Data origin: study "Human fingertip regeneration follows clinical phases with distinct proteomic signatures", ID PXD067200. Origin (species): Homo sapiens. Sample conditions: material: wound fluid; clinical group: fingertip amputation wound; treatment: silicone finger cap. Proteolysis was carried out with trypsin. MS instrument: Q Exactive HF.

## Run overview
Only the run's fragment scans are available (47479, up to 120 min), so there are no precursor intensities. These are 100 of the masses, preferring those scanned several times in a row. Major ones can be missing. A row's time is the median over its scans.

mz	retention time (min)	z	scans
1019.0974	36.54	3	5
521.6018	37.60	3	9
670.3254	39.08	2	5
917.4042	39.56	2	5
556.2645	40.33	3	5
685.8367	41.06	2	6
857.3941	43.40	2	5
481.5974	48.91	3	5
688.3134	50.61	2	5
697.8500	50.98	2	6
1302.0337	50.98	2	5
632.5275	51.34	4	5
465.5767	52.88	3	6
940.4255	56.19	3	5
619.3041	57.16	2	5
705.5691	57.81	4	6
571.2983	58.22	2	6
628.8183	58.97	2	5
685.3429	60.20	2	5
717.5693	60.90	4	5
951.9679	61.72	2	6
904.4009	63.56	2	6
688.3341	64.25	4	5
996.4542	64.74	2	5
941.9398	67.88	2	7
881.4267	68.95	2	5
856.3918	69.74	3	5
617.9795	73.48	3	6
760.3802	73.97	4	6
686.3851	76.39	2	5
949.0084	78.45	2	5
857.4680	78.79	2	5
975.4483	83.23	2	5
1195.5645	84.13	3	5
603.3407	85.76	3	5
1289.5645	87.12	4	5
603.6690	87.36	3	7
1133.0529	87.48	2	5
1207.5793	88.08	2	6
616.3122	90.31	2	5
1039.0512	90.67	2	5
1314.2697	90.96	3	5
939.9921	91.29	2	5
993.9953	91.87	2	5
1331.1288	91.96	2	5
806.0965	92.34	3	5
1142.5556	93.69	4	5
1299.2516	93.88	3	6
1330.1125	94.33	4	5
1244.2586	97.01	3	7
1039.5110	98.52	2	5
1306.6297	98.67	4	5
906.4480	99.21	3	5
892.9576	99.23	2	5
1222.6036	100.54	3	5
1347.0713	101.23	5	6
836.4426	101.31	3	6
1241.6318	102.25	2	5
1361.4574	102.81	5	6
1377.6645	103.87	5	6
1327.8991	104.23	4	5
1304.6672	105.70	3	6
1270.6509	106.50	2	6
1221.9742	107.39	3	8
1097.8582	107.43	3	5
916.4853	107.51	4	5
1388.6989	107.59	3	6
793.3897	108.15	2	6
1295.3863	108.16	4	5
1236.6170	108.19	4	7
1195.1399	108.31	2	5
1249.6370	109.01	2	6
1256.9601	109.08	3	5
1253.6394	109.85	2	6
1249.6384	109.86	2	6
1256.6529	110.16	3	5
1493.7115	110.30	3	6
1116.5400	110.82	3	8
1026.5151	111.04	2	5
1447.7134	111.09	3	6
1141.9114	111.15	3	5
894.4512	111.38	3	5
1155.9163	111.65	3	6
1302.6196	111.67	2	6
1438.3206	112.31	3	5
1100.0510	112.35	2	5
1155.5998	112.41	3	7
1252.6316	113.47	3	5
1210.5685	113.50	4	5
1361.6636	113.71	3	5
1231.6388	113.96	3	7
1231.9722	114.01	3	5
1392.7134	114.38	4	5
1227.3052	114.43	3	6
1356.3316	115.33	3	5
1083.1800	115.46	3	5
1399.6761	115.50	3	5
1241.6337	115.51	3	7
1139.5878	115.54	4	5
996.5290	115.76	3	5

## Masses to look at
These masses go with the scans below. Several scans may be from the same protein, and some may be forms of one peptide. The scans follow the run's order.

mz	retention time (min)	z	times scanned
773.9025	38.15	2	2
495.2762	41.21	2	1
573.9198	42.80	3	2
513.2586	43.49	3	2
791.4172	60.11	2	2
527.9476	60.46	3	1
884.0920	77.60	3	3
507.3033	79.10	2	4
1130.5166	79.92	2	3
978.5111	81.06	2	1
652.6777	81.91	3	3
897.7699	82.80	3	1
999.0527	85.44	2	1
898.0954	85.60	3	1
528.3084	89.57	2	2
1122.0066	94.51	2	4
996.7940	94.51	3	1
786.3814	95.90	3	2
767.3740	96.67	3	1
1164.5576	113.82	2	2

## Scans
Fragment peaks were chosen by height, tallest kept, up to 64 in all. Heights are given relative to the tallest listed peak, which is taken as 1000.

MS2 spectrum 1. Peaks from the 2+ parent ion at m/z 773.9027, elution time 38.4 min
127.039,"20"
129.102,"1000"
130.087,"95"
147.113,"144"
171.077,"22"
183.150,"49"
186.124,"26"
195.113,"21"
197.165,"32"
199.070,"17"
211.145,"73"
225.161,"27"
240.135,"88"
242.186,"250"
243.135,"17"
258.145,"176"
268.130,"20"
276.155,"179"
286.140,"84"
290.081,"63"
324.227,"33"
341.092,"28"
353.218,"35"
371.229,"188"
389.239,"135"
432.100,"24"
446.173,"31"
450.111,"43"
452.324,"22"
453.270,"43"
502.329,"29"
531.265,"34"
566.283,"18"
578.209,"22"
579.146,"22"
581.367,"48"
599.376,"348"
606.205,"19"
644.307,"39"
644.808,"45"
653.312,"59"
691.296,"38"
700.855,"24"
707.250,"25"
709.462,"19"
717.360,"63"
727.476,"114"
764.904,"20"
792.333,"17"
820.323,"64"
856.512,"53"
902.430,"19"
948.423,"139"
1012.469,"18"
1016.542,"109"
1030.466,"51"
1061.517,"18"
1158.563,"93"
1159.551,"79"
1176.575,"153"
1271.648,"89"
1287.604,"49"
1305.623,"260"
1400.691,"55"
Assignment: LKEC[Carbamidomethyl]C[Carbamidomethyl]EKPLLEK
Conf.: very strong
Protein: Albumin (ALB, P02768)
Peaks accounted for: y1 at 147.113, y2 at 276.155, y3 at 389.239, y5 at 599.376, y6 at 727.476, y7 at 856.512, y8 at 1016.542, y9 at 1176.575, y10 at 1305.623, y10++ at 653.312, y11++ at 717.360, b2 at 242.186, b3 at 371.229, b4 at 531.265, b5 at 691.296, b7 at 948.423, b9 at 1158.563, b10 at 1271.648, b11 at 1400.691, b11++ at 700.855, y1-H2O at 129.102, y1-NH3 at 130.087, y2-H2O at 258.145, y5-H2O at 581.367, y6-H2O at 709.462, y9-NH3 at 1159.551, y10-H2O at 1287.604, y10-H2O++ at 644.307, b2-NH3 at 225.161, b3-H2O at 353.218, parent-H2O++ at 764.904, PL-CO internal at 183.150, PL internal at 211.145, LE internal at 243.135, EC[Carbamidomethyl] internal at 290.081, PLL internal at 324.227, EC[Carbamidomethyl]C[Carbamidomethyl]-H2O internal at 432.100, EC[Carbamidomethyl]C[Carbamidomethyl] internal at 450.111, KPLL internal at 452.324, PLLE internal at 453.270, KEC[Carbamidomethyl]C[Carbamidomethyl] internal at 578.209, y10-H2O++ isotope at 644.808

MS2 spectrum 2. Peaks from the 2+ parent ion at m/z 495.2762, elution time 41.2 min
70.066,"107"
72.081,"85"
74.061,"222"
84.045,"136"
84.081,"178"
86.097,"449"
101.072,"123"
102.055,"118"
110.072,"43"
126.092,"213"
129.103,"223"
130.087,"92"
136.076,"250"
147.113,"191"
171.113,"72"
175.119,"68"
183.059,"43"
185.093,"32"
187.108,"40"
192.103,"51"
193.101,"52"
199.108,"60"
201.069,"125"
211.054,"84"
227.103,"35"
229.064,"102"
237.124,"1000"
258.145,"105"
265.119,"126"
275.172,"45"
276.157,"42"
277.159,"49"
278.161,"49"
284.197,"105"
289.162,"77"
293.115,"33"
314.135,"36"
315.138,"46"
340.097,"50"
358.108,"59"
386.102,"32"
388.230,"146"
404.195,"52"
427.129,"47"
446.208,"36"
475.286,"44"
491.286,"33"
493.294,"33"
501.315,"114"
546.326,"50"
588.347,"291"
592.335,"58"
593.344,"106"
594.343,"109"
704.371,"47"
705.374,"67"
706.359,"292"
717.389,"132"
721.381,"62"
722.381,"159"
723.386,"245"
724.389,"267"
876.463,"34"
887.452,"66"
Assignment: LK[Acetyl]C[Carbamidomethyl]ASLQK
Conf.: strong
Protein: Albumin (ALB, P02768)
Peaks accounted for: y1 at 147.113, y2 at 275.172, y4 at 475.286, y5 at 546.326, y6 at 706.359, y7 at 876.463, b2 at 284.197, y1-H2O at 129.103, y1-NH3 at 130.087, y2-NH3 at 258.145, imm Q-NH3 at 84.045, imm K-NH3 at 84.081, imm L/I at 86.097, imm Q at 101.072, imm K(ac)-NH3 at 126.092

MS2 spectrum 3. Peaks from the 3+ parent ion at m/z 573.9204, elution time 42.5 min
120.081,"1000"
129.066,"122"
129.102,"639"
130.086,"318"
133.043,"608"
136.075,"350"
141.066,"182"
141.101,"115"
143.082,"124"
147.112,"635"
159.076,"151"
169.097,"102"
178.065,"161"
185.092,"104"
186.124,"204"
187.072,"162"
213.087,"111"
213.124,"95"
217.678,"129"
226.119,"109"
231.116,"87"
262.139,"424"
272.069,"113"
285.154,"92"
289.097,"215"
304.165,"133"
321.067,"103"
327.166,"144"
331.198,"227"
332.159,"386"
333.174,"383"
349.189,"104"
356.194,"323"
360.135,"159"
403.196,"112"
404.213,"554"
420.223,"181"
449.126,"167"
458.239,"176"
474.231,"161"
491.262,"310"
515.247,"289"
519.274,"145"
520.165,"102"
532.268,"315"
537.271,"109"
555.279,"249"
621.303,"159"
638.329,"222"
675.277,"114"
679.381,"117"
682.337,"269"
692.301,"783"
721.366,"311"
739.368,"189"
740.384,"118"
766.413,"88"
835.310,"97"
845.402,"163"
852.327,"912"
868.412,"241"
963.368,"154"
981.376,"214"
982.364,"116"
Assignment: [Carbamidomethyl]-YKAAFTEC[Carbamidomethyl]C[Carbamidomethyl]QAADK
Conf.: very weak
Close rivals: YK[Carbamidomethyl]AAFTEC[Carbamidomethyl]C[Carbamidomethyl]QAADK (very weak)
Protein: Albumin (ALB, P02768), if the peptide is right
Peaks accounted for, taking the likeliest candidate: y1 at 147.112, y2 at 262.139, y3 at 333.174, y4 at 404.213, y5 at 532.268, y6 at 692.301, y7 at 852.327, y8 at 981.376, b2 at 349.189, b3 at 420.223, b4 at 491.262, b5 at 638.329, b6 at 739.368, b7 at 868.412, y1-H2O at 129.102, y1-NH3 at 130.086, y5-NH3 at 515.247, y6-NH3 at 675.277, y7-NH3 at 835.310, y8-H2O at 963.368, b2-NH3 at 332.159, b3-NH3 at 403.196, b4-NH3 at 474.231, b5-NH3 at 621.303, b6-H2O at 721.366, AA internal at 143.082, AD-CO internal at 159.076, AD internal at 187.072, C[Carbamidomethyl]Q internal at 289.097, C[Carbamidomethyl]C[Carbamidomethyl] internal at 321.067, C[Carbamidomethyl]QA internal at 360.135, C[Carbamidomethyl]C[Carbamidomethyl]Q internal at 449.126, C[Carbamidomethyl]C[Carbamidomethyl]QA internal at 520.165, imm F at 120.081, imm C(cam) at 133.043, imm Y at 136.075

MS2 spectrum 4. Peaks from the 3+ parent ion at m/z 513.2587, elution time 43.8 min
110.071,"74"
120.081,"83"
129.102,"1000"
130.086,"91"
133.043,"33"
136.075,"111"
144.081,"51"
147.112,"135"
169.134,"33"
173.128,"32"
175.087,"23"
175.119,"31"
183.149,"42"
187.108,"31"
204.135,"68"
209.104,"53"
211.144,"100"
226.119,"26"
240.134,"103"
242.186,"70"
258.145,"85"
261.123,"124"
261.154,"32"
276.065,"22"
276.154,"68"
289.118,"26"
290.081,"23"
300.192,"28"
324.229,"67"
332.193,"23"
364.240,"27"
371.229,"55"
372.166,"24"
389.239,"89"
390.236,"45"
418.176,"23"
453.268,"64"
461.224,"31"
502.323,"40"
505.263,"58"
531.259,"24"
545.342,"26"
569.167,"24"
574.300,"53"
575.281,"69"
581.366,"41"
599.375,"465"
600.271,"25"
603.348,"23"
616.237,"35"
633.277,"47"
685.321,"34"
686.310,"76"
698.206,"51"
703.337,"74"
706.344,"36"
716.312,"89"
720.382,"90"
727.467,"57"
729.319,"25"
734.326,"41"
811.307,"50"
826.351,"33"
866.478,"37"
Relative to scan 1, this peptide measures about 9.04 Da lighter. The peaks in common include scan 1's b2, b3, b4, y1, y2, y3, y5 and y6.
Assignment: LKEC[Carbamidomethyl]C[Trioxidation]EKPLLEK
Conf.: strong
Protein: Albumin (ALB, P02768)
Peaks accounted for: y1 at 147.112, y2 at 276.154, y3 at 389.239, y4 at 502.323, y5 at 599.375, y5++ at 300.192, y6 at 727.467, y6++ at 364.240, b2 at 242.186, b3 at 371.229, b4 at 531.259, y1-H2O at 129.102, y1-NH3 at 130.086, y2-H2O at 258.145, y5-H2O at 581.366, PLL internal at 324.229, KEC[Carbamidomethyl] internal at 418.176, PLLE internal at 453.268, KEC[Carbamidomethyl]C[Trioxidation] internal at 569.167, imm C(cam) at 133.043

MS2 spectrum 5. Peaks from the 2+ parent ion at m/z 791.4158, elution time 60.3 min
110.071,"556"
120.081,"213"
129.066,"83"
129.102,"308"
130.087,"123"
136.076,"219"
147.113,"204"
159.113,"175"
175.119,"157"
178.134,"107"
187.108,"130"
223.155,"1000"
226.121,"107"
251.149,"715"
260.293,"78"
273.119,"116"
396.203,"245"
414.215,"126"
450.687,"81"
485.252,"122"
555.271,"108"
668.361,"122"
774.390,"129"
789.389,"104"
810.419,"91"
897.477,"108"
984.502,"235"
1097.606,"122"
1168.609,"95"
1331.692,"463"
Assignment: HIYAISSAALSASYK
Conf.: very strong
Protein: Apolipoprotein B-100 (APOB, P04114)
Peaks accounted for: y1 at 147.113, y5 at 555.271, y6 at 668.361, y8 at 810.419, y9 at 897.477, y10 at 984.502, y12 at 1168.609, y13 at 1331.692, b2 at 251.149, b3 at 414.215, b4 at 485.252, y1-H2O at 129.102, y1-NH3 at 130.087, b3-H2O at 396.203, a2 at 223.155, imm H at 110.071, imm Y at 136.076

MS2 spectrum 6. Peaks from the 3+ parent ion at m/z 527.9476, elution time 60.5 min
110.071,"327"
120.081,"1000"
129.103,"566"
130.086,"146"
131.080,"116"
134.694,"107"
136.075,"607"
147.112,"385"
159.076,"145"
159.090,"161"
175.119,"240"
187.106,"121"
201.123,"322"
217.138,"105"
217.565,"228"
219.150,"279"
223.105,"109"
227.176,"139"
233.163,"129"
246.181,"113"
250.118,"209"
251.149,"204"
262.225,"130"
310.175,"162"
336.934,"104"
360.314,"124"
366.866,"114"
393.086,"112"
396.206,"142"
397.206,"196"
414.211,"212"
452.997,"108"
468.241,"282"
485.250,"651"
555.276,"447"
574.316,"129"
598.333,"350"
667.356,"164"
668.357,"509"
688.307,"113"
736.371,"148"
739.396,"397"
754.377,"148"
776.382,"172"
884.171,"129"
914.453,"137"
Same neutral mass as scan 5, in a different charge state and at about the same time. Shared peaks include scan 5's b2, b3, b4, y1, y5 and y6.
Assignment: HIYAISSAALSASYK
Conf.: very strong
Protein: Apolipoprotein B-100 (APOB, P04114)
Peaks accounted for: y1 at 147.112, y2 at 310.175, y3 at 397.206, y4 at 468.241, y5 at 555.276, y6 at 668.357, y7 at 739.396, b2 at 251.149, b3 at 414.211, b4 at 485.250, b5 at 598.333, y1-H2O at 129.103, y1-NH3 at 130.086, b3-H2O at 396.206, b6-H2O at 667.356, b7-H2O at 754.377, SA-CO internal at 131.080, SA internal at 159.076, IS internal at 201.123, imm H at 110.071, imm Y at 136.075

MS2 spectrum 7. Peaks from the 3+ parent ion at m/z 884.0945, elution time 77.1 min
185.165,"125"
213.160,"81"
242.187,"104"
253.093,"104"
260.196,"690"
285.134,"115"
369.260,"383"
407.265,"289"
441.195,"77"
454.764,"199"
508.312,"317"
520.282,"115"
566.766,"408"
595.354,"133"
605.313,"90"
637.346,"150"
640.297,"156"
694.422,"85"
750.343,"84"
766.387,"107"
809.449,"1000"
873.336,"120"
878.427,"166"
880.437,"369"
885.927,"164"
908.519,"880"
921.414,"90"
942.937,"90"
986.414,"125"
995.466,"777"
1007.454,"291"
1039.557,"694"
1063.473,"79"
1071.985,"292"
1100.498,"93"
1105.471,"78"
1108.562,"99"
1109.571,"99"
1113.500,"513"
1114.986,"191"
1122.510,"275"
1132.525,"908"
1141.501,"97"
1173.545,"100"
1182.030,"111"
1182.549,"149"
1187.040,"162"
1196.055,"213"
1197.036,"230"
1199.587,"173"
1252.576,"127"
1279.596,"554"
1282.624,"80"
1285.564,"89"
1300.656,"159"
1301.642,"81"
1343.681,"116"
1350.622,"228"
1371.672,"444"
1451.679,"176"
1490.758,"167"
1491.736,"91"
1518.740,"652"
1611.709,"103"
Assignment: LVRPEVDVMC[Carbamidomethyl]TAFHDNEETFLK
Conf.: very strong
Protein: Albumin (ALB, P02768)
Peaks accounted for: y2 at 260.196, y3 at 407.265, y4 at 508.312, y5 at 637.346, y6 at 766.387, y7 at 880.437, y8 at 995.466, y9 at 1132.525, y9++ at 566.766, y10 at 1279.596, y10++ at 640.297, y11 at 1350.622, y12 at 1451.679, y13 at 1611.709, y15++ at 921.414, y19++ at 1141.501, b2 at 213.160, b3 at 369.260, b5 at 595.354, b6 at 694.422, b7 at 809.449, b8 at 908.519, b8++ at 454.764, b9 at 1039.557, b9++ at 520.282, b10 at 1199.587, b12 at 1371.672, b13 at 1518.740, b15++ at 885.927, b16++ at 942.937, b17++ at 1007.454, b18++ at 1071.985, b19++ at 1122.510, b21++ at 1252.576, y2-H2O at 242.187, b10-NH3 at 1182.549, b11-H2O at 1282.624, b18-NH3++ at 1063.473, b19-H2O++ at 1113.500, b20-H2O++ at 1187.040, a2 at 185.165, a12 at 1343.681, parent-NH3+++ at 878.427, HD internal at 253.093, FH internal at 285.134, PEVD internal at 441.195

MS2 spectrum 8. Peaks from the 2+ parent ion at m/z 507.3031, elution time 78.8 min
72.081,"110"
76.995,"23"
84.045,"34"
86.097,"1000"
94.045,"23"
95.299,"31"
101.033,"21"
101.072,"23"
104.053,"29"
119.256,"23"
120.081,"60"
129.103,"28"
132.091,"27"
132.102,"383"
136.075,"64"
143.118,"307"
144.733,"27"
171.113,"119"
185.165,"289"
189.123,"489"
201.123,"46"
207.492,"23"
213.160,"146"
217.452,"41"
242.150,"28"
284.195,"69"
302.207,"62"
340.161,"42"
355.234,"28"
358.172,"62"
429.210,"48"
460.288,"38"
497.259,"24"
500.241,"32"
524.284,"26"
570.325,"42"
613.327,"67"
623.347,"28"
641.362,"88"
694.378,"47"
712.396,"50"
Assignment: LVAASQAALGL
Conf.: very strong
Protein: Albumin (ALB, P02768)
Peaks accounted for: y1 at 132.102, y2 at 189.123, y3 at 302.207, b2 at 213.160, b3 at 284.195, b4 at 355.234, b6 at 570.325, b7 at 641.362, b8 at 712.396, y2-H2O at 171.113, b7-H2O at 623.347, a2 at 185.165, VAA internal at 242.150, AASQ internal at 358.172, imm V at 72.081, imm Q-NH3 at 84.045, imm L/I at 86.097, imm Q at 101.072

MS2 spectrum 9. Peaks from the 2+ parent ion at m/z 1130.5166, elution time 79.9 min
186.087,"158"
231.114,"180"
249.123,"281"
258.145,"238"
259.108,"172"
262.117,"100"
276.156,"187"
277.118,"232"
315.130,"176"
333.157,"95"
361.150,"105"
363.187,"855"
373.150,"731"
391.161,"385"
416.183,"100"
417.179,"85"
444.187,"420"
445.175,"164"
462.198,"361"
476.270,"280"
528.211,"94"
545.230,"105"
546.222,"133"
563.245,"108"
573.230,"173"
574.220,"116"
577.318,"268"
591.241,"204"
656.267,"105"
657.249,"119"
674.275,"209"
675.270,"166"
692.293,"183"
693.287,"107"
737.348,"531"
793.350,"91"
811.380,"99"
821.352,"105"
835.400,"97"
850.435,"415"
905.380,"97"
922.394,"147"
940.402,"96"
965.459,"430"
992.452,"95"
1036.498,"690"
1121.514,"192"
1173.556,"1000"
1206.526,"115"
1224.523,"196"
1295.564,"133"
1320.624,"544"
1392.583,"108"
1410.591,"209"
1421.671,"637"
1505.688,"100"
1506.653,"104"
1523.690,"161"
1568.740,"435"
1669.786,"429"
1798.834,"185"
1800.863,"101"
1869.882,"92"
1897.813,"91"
Assignment: EFNAETFTFHADIC[Carbamidomethyl]TLSEK
Conf.: very strong
Protein: Albumin (ALB, P02768)
Peaks accounted for: y2 at 276.156, y3 at 363.187, y4 at 476.270, y5 at 577.318, y6 at 737.348, y7 at 850.435, y8 at 965.459, y9 at 1036.498, y10 at 1173.556, y11 at 1320.624, y12 at 1421.671, y13 at 1568.740, y14 at 1669.786, y14++ at 835.400, y15 at 1798.834, y16 at 1869.882, y17++ at 992.452, b2 at 277.118, b3 at 391.161, b4 at 462.198, b5 at 591.241, b6 at 692.293, b8 at 940.402, b10 at 1224.523, b11 at 1295.564, b12 at 1410.591, b13 at 1523.690, y2-H2O at 258.145, b2-H2O at 259.108, b3-H2O at 373.150, b4-H2O at 444.187, b4-NH3 at 445.175, b5-H2O at 573.230, b5-NH3 at 574.220, b6-H2O at 674.275, b7-H2O at 821.352, b8-H2O at 922.394, b10-H2O at 1206.526, b12-H2O at 1392.583, b13-NH3 at 1506.653, a2 at 249.123, a5 at 563.245, parent-H2O++ at 1121.514, NA internal at 186.087, FN internal at 262.117, NAE internal at 315.130, FNA internal at 333.157

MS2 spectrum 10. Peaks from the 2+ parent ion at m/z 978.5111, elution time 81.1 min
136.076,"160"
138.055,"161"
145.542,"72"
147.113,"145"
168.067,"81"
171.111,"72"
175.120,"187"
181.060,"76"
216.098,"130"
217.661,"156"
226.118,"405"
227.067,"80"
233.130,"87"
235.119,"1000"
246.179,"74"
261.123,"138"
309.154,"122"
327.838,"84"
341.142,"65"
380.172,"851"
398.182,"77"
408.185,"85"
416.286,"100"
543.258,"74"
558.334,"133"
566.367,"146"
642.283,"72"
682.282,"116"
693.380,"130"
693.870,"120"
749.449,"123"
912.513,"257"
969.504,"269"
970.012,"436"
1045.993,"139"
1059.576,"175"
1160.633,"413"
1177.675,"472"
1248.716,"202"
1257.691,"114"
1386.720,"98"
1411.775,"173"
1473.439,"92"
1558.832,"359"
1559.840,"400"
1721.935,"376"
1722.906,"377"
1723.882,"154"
Assignment: HPYFYAPELLFFAK[Carbamidomethyl]R
Conf.: very weak
Close rivals: HPYFYAPE[Carbamidomethyl]LLFFAKR (very weak)
Protein: Albumin (ALB, P02768), if the peptide is right
Peaks accounted for, taking the likeliest candidate: y1 at 175.120, y9 at 1177.675, y10 at 1248.716, y11 at 1411.775, y12 at 1558.832, b2 at 235.119, b3 at 398.182, y9-NH3 at 1160.633, b3-H2O at 380.172, parent-H2O++ at 969.504, parent-NH3++ at 970.012, PY-CO internal at 233.130, PY internal at 261.123, imm Y at 136.076, y12 isotope at 1559.840

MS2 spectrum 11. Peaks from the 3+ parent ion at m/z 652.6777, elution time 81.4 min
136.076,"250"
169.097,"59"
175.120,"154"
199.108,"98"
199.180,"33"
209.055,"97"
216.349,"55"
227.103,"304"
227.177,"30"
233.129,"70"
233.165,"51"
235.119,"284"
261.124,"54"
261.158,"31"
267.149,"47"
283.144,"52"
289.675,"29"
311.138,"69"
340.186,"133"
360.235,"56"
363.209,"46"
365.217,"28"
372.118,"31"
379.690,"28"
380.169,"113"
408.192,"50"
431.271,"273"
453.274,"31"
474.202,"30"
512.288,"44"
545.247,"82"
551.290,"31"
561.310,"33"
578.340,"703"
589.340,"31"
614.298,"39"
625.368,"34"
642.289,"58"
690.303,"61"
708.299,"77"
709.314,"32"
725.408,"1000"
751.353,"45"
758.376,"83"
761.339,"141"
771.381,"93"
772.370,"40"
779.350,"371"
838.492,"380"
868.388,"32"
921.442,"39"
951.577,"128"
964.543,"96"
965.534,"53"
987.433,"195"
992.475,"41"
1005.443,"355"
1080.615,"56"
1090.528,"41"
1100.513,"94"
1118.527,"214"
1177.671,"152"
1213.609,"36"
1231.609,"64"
Assignment: HPYFYAPELLFFAK[Carbamidomethyl]R
Conf.: strong
Protein: Albumin (ALB, P02768)
Peaks accounted for: y1 at 175.120, y2 at 360.235, y3 at 431.271, y4 at 578.340, y4++ at 289.675, y5 at 725.408, y5++ at 363.209, y6 at 838.492, y7 at 951.577, y8 at 1080.615, y9 at 1177.671, y9++ at 589.340, b2 at 235.119, b4 at 545.247, b6 at 779.350, b8 at 1005.443, b9 at 1118.527, b10 at 1231.609, y4-NH3 at 561.310, b3-H2O at 380.169, b5-H2O at 690.303, b6-H2O at 761.339, b8-H2O at 987.433, b9-H2O at 1100.513, b10-H2O at 1213.609, a6 at 751.353, a9 at 1090.528, AP internal at 169.097, PE-CO internal at 199.108, LL-CO internal at 199.180, PE internal at 227.103, LL internal at 227.177, PY-CO internal at 233.129, LF-CO internal at 233.165, PY internal at 261.124, LF internal at 261.158, YF-CO internal at 283.144, YF internal at 311.138, PEL internal at 340.186, PYF internal at 408.192, PELL internal at 453.274, YFY internal at 474.202, PYFYA internal at 642.289, imm Y at 136.076

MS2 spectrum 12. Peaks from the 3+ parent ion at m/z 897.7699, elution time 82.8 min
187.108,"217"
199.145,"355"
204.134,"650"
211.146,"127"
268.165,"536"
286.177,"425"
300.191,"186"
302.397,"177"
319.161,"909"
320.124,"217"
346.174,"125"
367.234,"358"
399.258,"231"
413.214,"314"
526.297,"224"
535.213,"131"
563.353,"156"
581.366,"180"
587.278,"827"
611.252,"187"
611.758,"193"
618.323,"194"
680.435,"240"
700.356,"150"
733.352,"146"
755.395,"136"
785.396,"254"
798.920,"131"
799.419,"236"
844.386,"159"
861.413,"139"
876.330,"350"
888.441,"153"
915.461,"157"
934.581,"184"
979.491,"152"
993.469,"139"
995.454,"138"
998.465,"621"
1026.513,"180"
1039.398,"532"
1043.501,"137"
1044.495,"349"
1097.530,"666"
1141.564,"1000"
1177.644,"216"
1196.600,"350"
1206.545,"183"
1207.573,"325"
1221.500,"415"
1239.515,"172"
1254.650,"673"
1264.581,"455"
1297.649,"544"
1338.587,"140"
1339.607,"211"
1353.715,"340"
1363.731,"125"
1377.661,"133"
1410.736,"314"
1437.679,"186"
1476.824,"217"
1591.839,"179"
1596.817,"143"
Assignment: RM[Oxidation]PC[Carbamidomethyl]AEDYLSVVLN[Deamidated]QLC[Carbamidomethyl]VLHEK
Conf.: moderate
Close rivals: RM[Oxidation]PC[Carbamidomethyl]AEDYLSVVLNQ[Deamidated]LC[Carbamidomethyl]VLHEK (very weak)
Protein: Albumin (ALB, P02768)
Peaks accounted for, taking the likeliest candidate: y3 at 413.214, y4 at 526.297, y6 at 785.396, y9 at 1141.564, y10 at 1254.650, y11 at 1353.715, b7 at 876.330, b8 at 1039.398, b10 at 1239.515, b11 at 1338.587, b10-H2O at 1221.500, b10-H2O++ at 611.252, b21-NH3++ at 1264.581, SVV-H2O internal at 268.165, SVV internal at 286.177, LSV internal at 300.191, LSVV internal at 399.258, b10-H2O++ isotope at 611.758

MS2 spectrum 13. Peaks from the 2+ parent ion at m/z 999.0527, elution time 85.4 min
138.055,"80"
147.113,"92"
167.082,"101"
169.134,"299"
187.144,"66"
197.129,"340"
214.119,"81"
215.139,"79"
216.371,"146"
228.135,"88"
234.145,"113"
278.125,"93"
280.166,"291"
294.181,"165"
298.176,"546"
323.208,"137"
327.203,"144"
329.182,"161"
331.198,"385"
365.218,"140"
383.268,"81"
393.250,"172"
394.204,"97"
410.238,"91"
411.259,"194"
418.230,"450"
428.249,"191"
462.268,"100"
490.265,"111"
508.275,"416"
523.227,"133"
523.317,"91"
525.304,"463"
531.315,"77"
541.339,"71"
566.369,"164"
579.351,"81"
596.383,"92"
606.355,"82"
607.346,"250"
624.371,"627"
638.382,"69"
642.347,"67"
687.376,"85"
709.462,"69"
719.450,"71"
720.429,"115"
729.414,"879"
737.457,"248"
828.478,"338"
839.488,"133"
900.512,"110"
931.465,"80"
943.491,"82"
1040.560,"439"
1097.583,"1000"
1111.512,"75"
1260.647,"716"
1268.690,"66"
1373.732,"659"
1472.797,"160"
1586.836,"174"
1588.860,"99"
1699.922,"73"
Assignment: PVTLNVLYGPDVPTISPSK
Conf.: very strong
Protein: Cell adhesion molecule CEACAM6 (CEACAM6, P40199)
Peaks accounted for: y1 at 147.113, y2 at 234.145, y3 at 331.198, y4 at 418.230, y5 at 531.315, y7 at 729.414, y8 at 828.478, y10 at 1040.560, y11 at 1097.583, y12 at 1260.647, y13 at 1373.732, y13++ at 687.376, y14 at 1472.797, y15 at 1586.836, y16 at 1699.922, b2 at 197.129, b3 at 298.176, b4 at 411.259, b5 at 525.304, b6 at 624.371, b7 at 737.457, b8 at 900.512, b12 at 1268.690, b3-H2O at 280.166, b4-H2O at 393.250, b5-NH3 at 508.275, b6-H2O at 606.355, b6-NH3 at 607.346, b7-H2O at 719.450, b7-NH3 at 720.429, a2 at 169.134, a4 at 383.268, a7 at 709.462, TL-CO internal at 187.144, NV internal at 214.119, TL internal at 215.139, LN internal at 228.135, LNV internal at 327.203, TLN internal at 329.182, VTLN internal at 428.249, NVLY internal at 490.265

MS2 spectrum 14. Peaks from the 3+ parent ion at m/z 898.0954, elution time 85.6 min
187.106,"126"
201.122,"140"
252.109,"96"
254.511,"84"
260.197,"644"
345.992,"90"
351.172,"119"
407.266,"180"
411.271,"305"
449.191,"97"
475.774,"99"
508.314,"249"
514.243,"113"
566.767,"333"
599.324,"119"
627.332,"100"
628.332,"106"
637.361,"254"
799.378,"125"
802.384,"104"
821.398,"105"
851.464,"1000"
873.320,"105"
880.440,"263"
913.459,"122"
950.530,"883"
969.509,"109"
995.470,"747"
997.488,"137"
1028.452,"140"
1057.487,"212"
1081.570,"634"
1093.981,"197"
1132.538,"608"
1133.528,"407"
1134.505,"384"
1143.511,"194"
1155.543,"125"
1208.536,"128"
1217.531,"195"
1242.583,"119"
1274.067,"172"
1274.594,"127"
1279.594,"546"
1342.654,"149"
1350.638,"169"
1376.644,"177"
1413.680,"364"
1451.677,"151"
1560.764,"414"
Relative to scan 7, the neutral mass is about 42.00 Da heavier. The peaks in common include scan 7's y4, y7, y8, y9, y9++, y10, y11 and y12. Shifted by that mass, divided by the ion's charge: scan 7's b3 to 411.271, b5 to 637.361, b7 to 851.464, b8 to 950.530, b8++ to 475.774.
Assignment: [Acetyl]-LVRPEVDVMC[Carbamidomethyl]TAFHDNEETFLK
Conf.: moderate
Protein: Albumin (ALB, P02768), if the peptide is right
Peaks accounted for: y2 at 260.197, y3 at 407.266, y4 at 508.314, y7 at 880.440, y8 at 995.470, y9 at 1132.538, y9++ at 566.767, y10 at 1279.594, y11 at 1350.638, y12 at 1451.677, b3 at 411.271, b5 at 637.361, b7 at 851.464, b8 at 950.530, b8++ at 475.774, b9 at 1081.570, b11 at 1342.654, b12 at 1413.680, b13 at 1560.764, b19++ at 1143.511, b19-H2O++ at 1134.505, b20-NH3++ at 1208.536

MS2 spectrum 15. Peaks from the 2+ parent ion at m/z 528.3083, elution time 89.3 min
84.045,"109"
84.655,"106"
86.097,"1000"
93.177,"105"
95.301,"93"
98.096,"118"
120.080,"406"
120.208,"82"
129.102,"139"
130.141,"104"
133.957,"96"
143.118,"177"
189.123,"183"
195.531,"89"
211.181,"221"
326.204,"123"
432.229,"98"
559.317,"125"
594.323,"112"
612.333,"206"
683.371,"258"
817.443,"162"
Assignment: [Acetyl]-LVAASQAALGL
Conf.: weak
Protein: Albumin (ALB, P02768), if the peptide is right
Peaks accounted for: y2 at 189.123, b3 at 326.204, b6 at 612.333, b7 at 683.371, b6-H2O at 594.323, imm Q-NH3 at 84.045, imm L/I at 86.097

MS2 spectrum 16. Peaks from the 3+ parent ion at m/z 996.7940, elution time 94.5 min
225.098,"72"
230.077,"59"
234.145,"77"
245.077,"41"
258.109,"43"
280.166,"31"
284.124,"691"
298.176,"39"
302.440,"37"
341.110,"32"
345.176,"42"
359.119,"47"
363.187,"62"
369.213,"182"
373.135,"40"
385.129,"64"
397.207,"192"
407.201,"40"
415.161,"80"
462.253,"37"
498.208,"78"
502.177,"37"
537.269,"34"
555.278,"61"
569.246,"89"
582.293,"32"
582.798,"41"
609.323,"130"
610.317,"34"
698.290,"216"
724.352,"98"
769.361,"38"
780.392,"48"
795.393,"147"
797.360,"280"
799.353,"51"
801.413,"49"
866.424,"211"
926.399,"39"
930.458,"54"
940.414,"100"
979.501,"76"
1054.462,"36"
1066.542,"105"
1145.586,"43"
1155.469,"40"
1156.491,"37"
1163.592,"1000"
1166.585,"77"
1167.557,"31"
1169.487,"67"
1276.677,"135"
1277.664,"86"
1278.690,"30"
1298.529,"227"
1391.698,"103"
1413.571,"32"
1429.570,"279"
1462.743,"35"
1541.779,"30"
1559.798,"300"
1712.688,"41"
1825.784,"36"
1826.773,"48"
Assignment: SHC[Carbamidomethyl]IAEVE[Methyl]NDEMPADLPSLAADFVESK
Conf.: strong
Protein: Albumin (ALB, P02768)
Peaks accounted for: y2 at 234.145, y3 at 363.187, y4 at 462.253, y5 at 609.323, y6 at 724.352, y7 at 795.393, y8 at 866.424, y9 at 979.501, y10 at 1066.542, y11 at 1163.592, y11++ at 582.293, y12 at 1276.677, y13 at 1391.698, y14 at 1462.743, y15 at 1559.798, y15++ at 780.392, b2 at 225.098, b3 at 385.129, b4 at 498.208, b5 at 569.246, b6 at 698.290, b7 at 797.360, b8 at 940.414, b9 at 1054.462, b10 at 1169.487, b11 at 1298.529, b12 at 1429.570, b15 at 1712.688, b16 at 1825.784, y3-H2O at 345.176, y11-H2O at 1145.586, y15-H2O at 1541.779, a7 at 769.361, ND internal at 230.077, DE internal at 245.077, E[Methyl]N internal at 258.109, LPS-H2O internal at 280.166, PAD internal at 284.124, LPS internal at 298.176, NDE-H2O internal at 341.110, NDE internal at 359.119, PSLA internal at 369.213, E[Methyl]ND internal at 373.135, PADL internal at 397.207, MPAD internal at 415.161, E[Methyl]NDE internal at 502.177, PSLAAD internal at 555.278, y11++ isotope at 582.798, b16 isotope at 1826.773

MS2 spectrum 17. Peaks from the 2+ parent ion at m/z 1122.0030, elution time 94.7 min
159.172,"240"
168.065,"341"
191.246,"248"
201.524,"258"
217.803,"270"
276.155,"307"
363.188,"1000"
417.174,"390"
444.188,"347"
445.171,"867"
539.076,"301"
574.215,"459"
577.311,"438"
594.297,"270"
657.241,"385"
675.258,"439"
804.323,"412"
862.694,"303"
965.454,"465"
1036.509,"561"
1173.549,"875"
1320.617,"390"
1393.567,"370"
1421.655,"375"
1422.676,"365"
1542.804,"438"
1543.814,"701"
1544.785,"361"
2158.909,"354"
Assignment: EFN[Ammonia-loss]AETFTFHADIC[Carbamidomethyl]TLSEK
Conf.: weak
Protein: Albumin (ALB, P02768), if the peptide is right
Peaks accounted for: y2 at 276.155, y3 at 363.188, y5 at 577.311, y8 at 965.454, y9 at 1036.509, y10 at 1173.549, y11 at 1320.617, y12 at 1421.655, b4 at 445.171, b5 at 574.215, b6 at 675.258, b12 at 1393.567, b6-H2O at 657.241, b7-H2O at 804.323, a4 at 417.174

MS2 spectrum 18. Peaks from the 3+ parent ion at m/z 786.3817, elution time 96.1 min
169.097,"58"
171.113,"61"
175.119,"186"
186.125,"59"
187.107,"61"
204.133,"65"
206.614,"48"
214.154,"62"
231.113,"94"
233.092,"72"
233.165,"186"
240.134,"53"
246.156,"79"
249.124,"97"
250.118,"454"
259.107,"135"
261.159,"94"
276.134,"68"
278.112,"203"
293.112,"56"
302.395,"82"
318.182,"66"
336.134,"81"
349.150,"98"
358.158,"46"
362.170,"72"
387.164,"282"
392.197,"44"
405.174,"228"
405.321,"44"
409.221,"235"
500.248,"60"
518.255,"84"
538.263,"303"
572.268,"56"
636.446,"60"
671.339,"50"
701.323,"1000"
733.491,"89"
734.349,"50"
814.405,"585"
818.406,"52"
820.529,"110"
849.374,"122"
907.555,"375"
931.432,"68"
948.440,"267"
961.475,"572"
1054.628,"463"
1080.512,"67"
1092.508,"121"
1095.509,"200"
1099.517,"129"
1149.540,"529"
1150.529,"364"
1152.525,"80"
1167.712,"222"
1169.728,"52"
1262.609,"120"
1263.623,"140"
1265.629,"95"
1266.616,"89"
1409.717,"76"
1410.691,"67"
Assignment: NYAEAK[Carbamidomethyl]DVFLGMFLYEYAR
Conf.: weak
Close rivals: NYAE[Carbamidomethyl]AKDVFLGMFLYEYAR (very weak); NYAEAKD[Carbamidomethyl]VFLGMFLYEYAR (very weak)
Protein: Albumin (ALB, P02768), if the peptide is right
Peaks accounted for, taking the likeliest candidate: y1 at 175.119, y2 at 246.156, y3 at 409.221, y4 at 538.263, y5 at 701.323, y6 at 814.405, y7 at 961.475, y8 at 1092.508, y9 at 1149.540, y10 at 1262.609, b2 at 278.112, b3 at 349.150, b6 at 734.349, b7 at 849.374, b8 at 948.440, b9 at 1095.509, b11 at 1265.629, y3-NH3 at 392.197, a2 at 250.118, LG internal at 171.113, FL-CO internal at 233.165, FL internal at 261.159, YE internal at 293.112, FLG internal at 318.182, DVF internal at 362.170, y10 isotope at 1263.623

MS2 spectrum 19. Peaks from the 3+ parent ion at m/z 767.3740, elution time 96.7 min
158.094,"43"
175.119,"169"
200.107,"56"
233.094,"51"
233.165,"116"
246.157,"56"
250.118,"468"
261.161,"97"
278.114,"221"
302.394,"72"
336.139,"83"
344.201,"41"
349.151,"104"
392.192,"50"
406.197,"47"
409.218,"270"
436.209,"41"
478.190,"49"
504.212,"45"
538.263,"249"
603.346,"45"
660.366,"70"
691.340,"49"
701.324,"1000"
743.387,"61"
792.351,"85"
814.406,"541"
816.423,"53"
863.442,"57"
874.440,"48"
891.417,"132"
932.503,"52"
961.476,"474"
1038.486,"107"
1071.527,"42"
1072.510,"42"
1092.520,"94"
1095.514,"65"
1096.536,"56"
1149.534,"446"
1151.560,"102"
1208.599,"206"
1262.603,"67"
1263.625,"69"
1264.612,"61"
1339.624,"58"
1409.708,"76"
Assignment: NYAEAKDVFLGMFLYEYAR
Conf.: very strong
Protein: Albumin (ALB, P02768)
Peaks accounted for: y1 at 175.119, y2 at 246.157, y3 at 409.218, y4 at 538.263, y5 at 701.324, y6 at 814.406, y7 at 961.476, y8 at 1092.520, y9 at 1149.534, y10 at 1262.603, y11 at 1409.708, b2 at 278.114, b3 at 349.151, b4 at 478.190, b7 at 792.351, b8 at 891.417, b9 at 1038.486, b10 at 1151.560, b11 at 1208.599, b12 at 1339.624, y1-NH3 at 158.094, y3-NH3 at 392.192, a2 at 250.118, FL-CO internal at 233.165, FL internal at 261.161, GMF internal at 336.139, LYE internal at 406.197

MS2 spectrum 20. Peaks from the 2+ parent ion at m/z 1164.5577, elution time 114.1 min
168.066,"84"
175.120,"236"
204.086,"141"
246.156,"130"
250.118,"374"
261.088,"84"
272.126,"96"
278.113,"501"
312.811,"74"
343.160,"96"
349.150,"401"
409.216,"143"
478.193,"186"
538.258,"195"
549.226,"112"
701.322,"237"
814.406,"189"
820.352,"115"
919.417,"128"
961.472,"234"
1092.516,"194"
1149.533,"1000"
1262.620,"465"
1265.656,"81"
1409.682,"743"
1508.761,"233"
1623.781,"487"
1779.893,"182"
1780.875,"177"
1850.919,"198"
Compared with scan 19, the neutral mass is about 28.00 Da heavier. Recurring here: that scan's y4, y5, y6, y7, y8, y9, y10 and y11. Moved by the same mass: that scan's b7 to 820.352, b8 to 919.417.
Assignment: NYAEAK[Formyl]DVFLGMFLYEYAR
Conf.: strong
Protein: Albumin (ALB, P02768)
Peaks accounted for: y1 at 175.120, y2 at 246.156, y3 at 409.216, y4 at 538.258, y5 at 701.322, y6 at 814.406, y7 at 961.472, y8 at 1092.516, y9 at 1149.533, y10 at 1262.620, y11 at 1409.682, y12 at 1508.761, y13 at 1623.781, y14 at 1779.893, y15 at 1850.919, b2 at 278.113, b3 at 349.150, b4 at 478.193, b5 at 549.226, b7 at 820.352, b8 at 919.417, b2-NH3 at 261.088, a2 at 250.118, K[Formyl]D internal at 272.126, AK[Formyl]D internal at 343.160

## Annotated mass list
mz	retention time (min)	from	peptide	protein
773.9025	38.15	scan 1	LKEC[Carbamidomethyl]C[Carbamidomethyl]EKPLLEK	ALB
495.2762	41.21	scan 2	LK[Acetyl]C[Carbamidomethyl]ASLQK	ALB
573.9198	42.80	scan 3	[Carbamidomethyl]-YKAAFTEC[Carbamidomethyl]C[Carbamidomethyl]QAADK (only a guess)	ALB, if the peptide is right
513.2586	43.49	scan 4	LKEC[Carbamidomethyl]C[Trioxidation]EKPLLEK	ALB
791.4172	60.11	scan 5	HIYAISSAALSASYK	APOB
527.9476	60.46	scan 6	HIYAISSAALSASYK	APOB
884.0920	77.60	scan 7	LVRPEVDVMC[Carbamidomethyl]TAFHDNEETFLK	ALB
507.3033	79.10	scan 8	LVAASQAALGL	ALB
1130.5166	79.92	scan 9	EFNAETFTFHADIC[Carbamidomethyl]TLSEK	ALB
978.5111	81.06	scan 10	HPYFYAPELLFFAK[Carbamidomethyl]R (only a guess)	ALB, if the peptide is right
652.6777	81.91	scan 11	HPYFYAPELLFFAK[Carbamidomethyl]R	ALB
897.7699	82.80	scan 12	RM[Oxidation]PC[Carbamidomethyl]AEDYLSVVLN[Deamidated]QLC[Carbamidomethyl]VLHEK (site uncertain)	ALB
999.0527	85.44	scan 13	PVTLNVLYGPDVPTISPSK	CEACAM6
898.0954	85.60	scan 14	[Acetyl]-LVRPEVDVMC[Carbamidomethyl]TAFHDNEETFLK (uncertain)	ALB, if the peptide is right
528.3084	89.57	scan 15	[Acetyl]-LVAASQAALGL (only a guess)	ALB, if the peptide is right
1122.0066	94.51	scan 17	EFN[Ammonia-loss]AETFTFHADIC[Carbamidomethyl]TLSEK (only a guess)	ALB, if the peptide is right
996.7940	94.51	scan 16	SHC[Carbamidomethyl]IAEVE[Methyl]NDEMPADLPSLAADFVESK	ALB
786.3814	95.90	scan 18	NYAEAK[Carbamidomethyl]DVFLGMFLYEYAR (uncertain)	ALB, if the peptide is right
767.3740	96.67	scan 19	NYAEAKDVFLGMFLYEYAR	ALB
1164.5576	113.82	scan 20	NYAEAK[Formyl]DVFLGMFLYEYAR	ALB

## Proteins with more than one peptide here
- Scans 1, 2, 4, 7, 8, 9, 11, 12, 16, 19 and 20: 9 peptides of Albumin (ALB, P02768). These scans cover residues 139-160, 170-184, 222-229, 299-337, 342-360, 469-490, 525-543 and 599-609 of its 609 residues. Scans 3, 10, 14, 15, 17 and 18 may belong here too.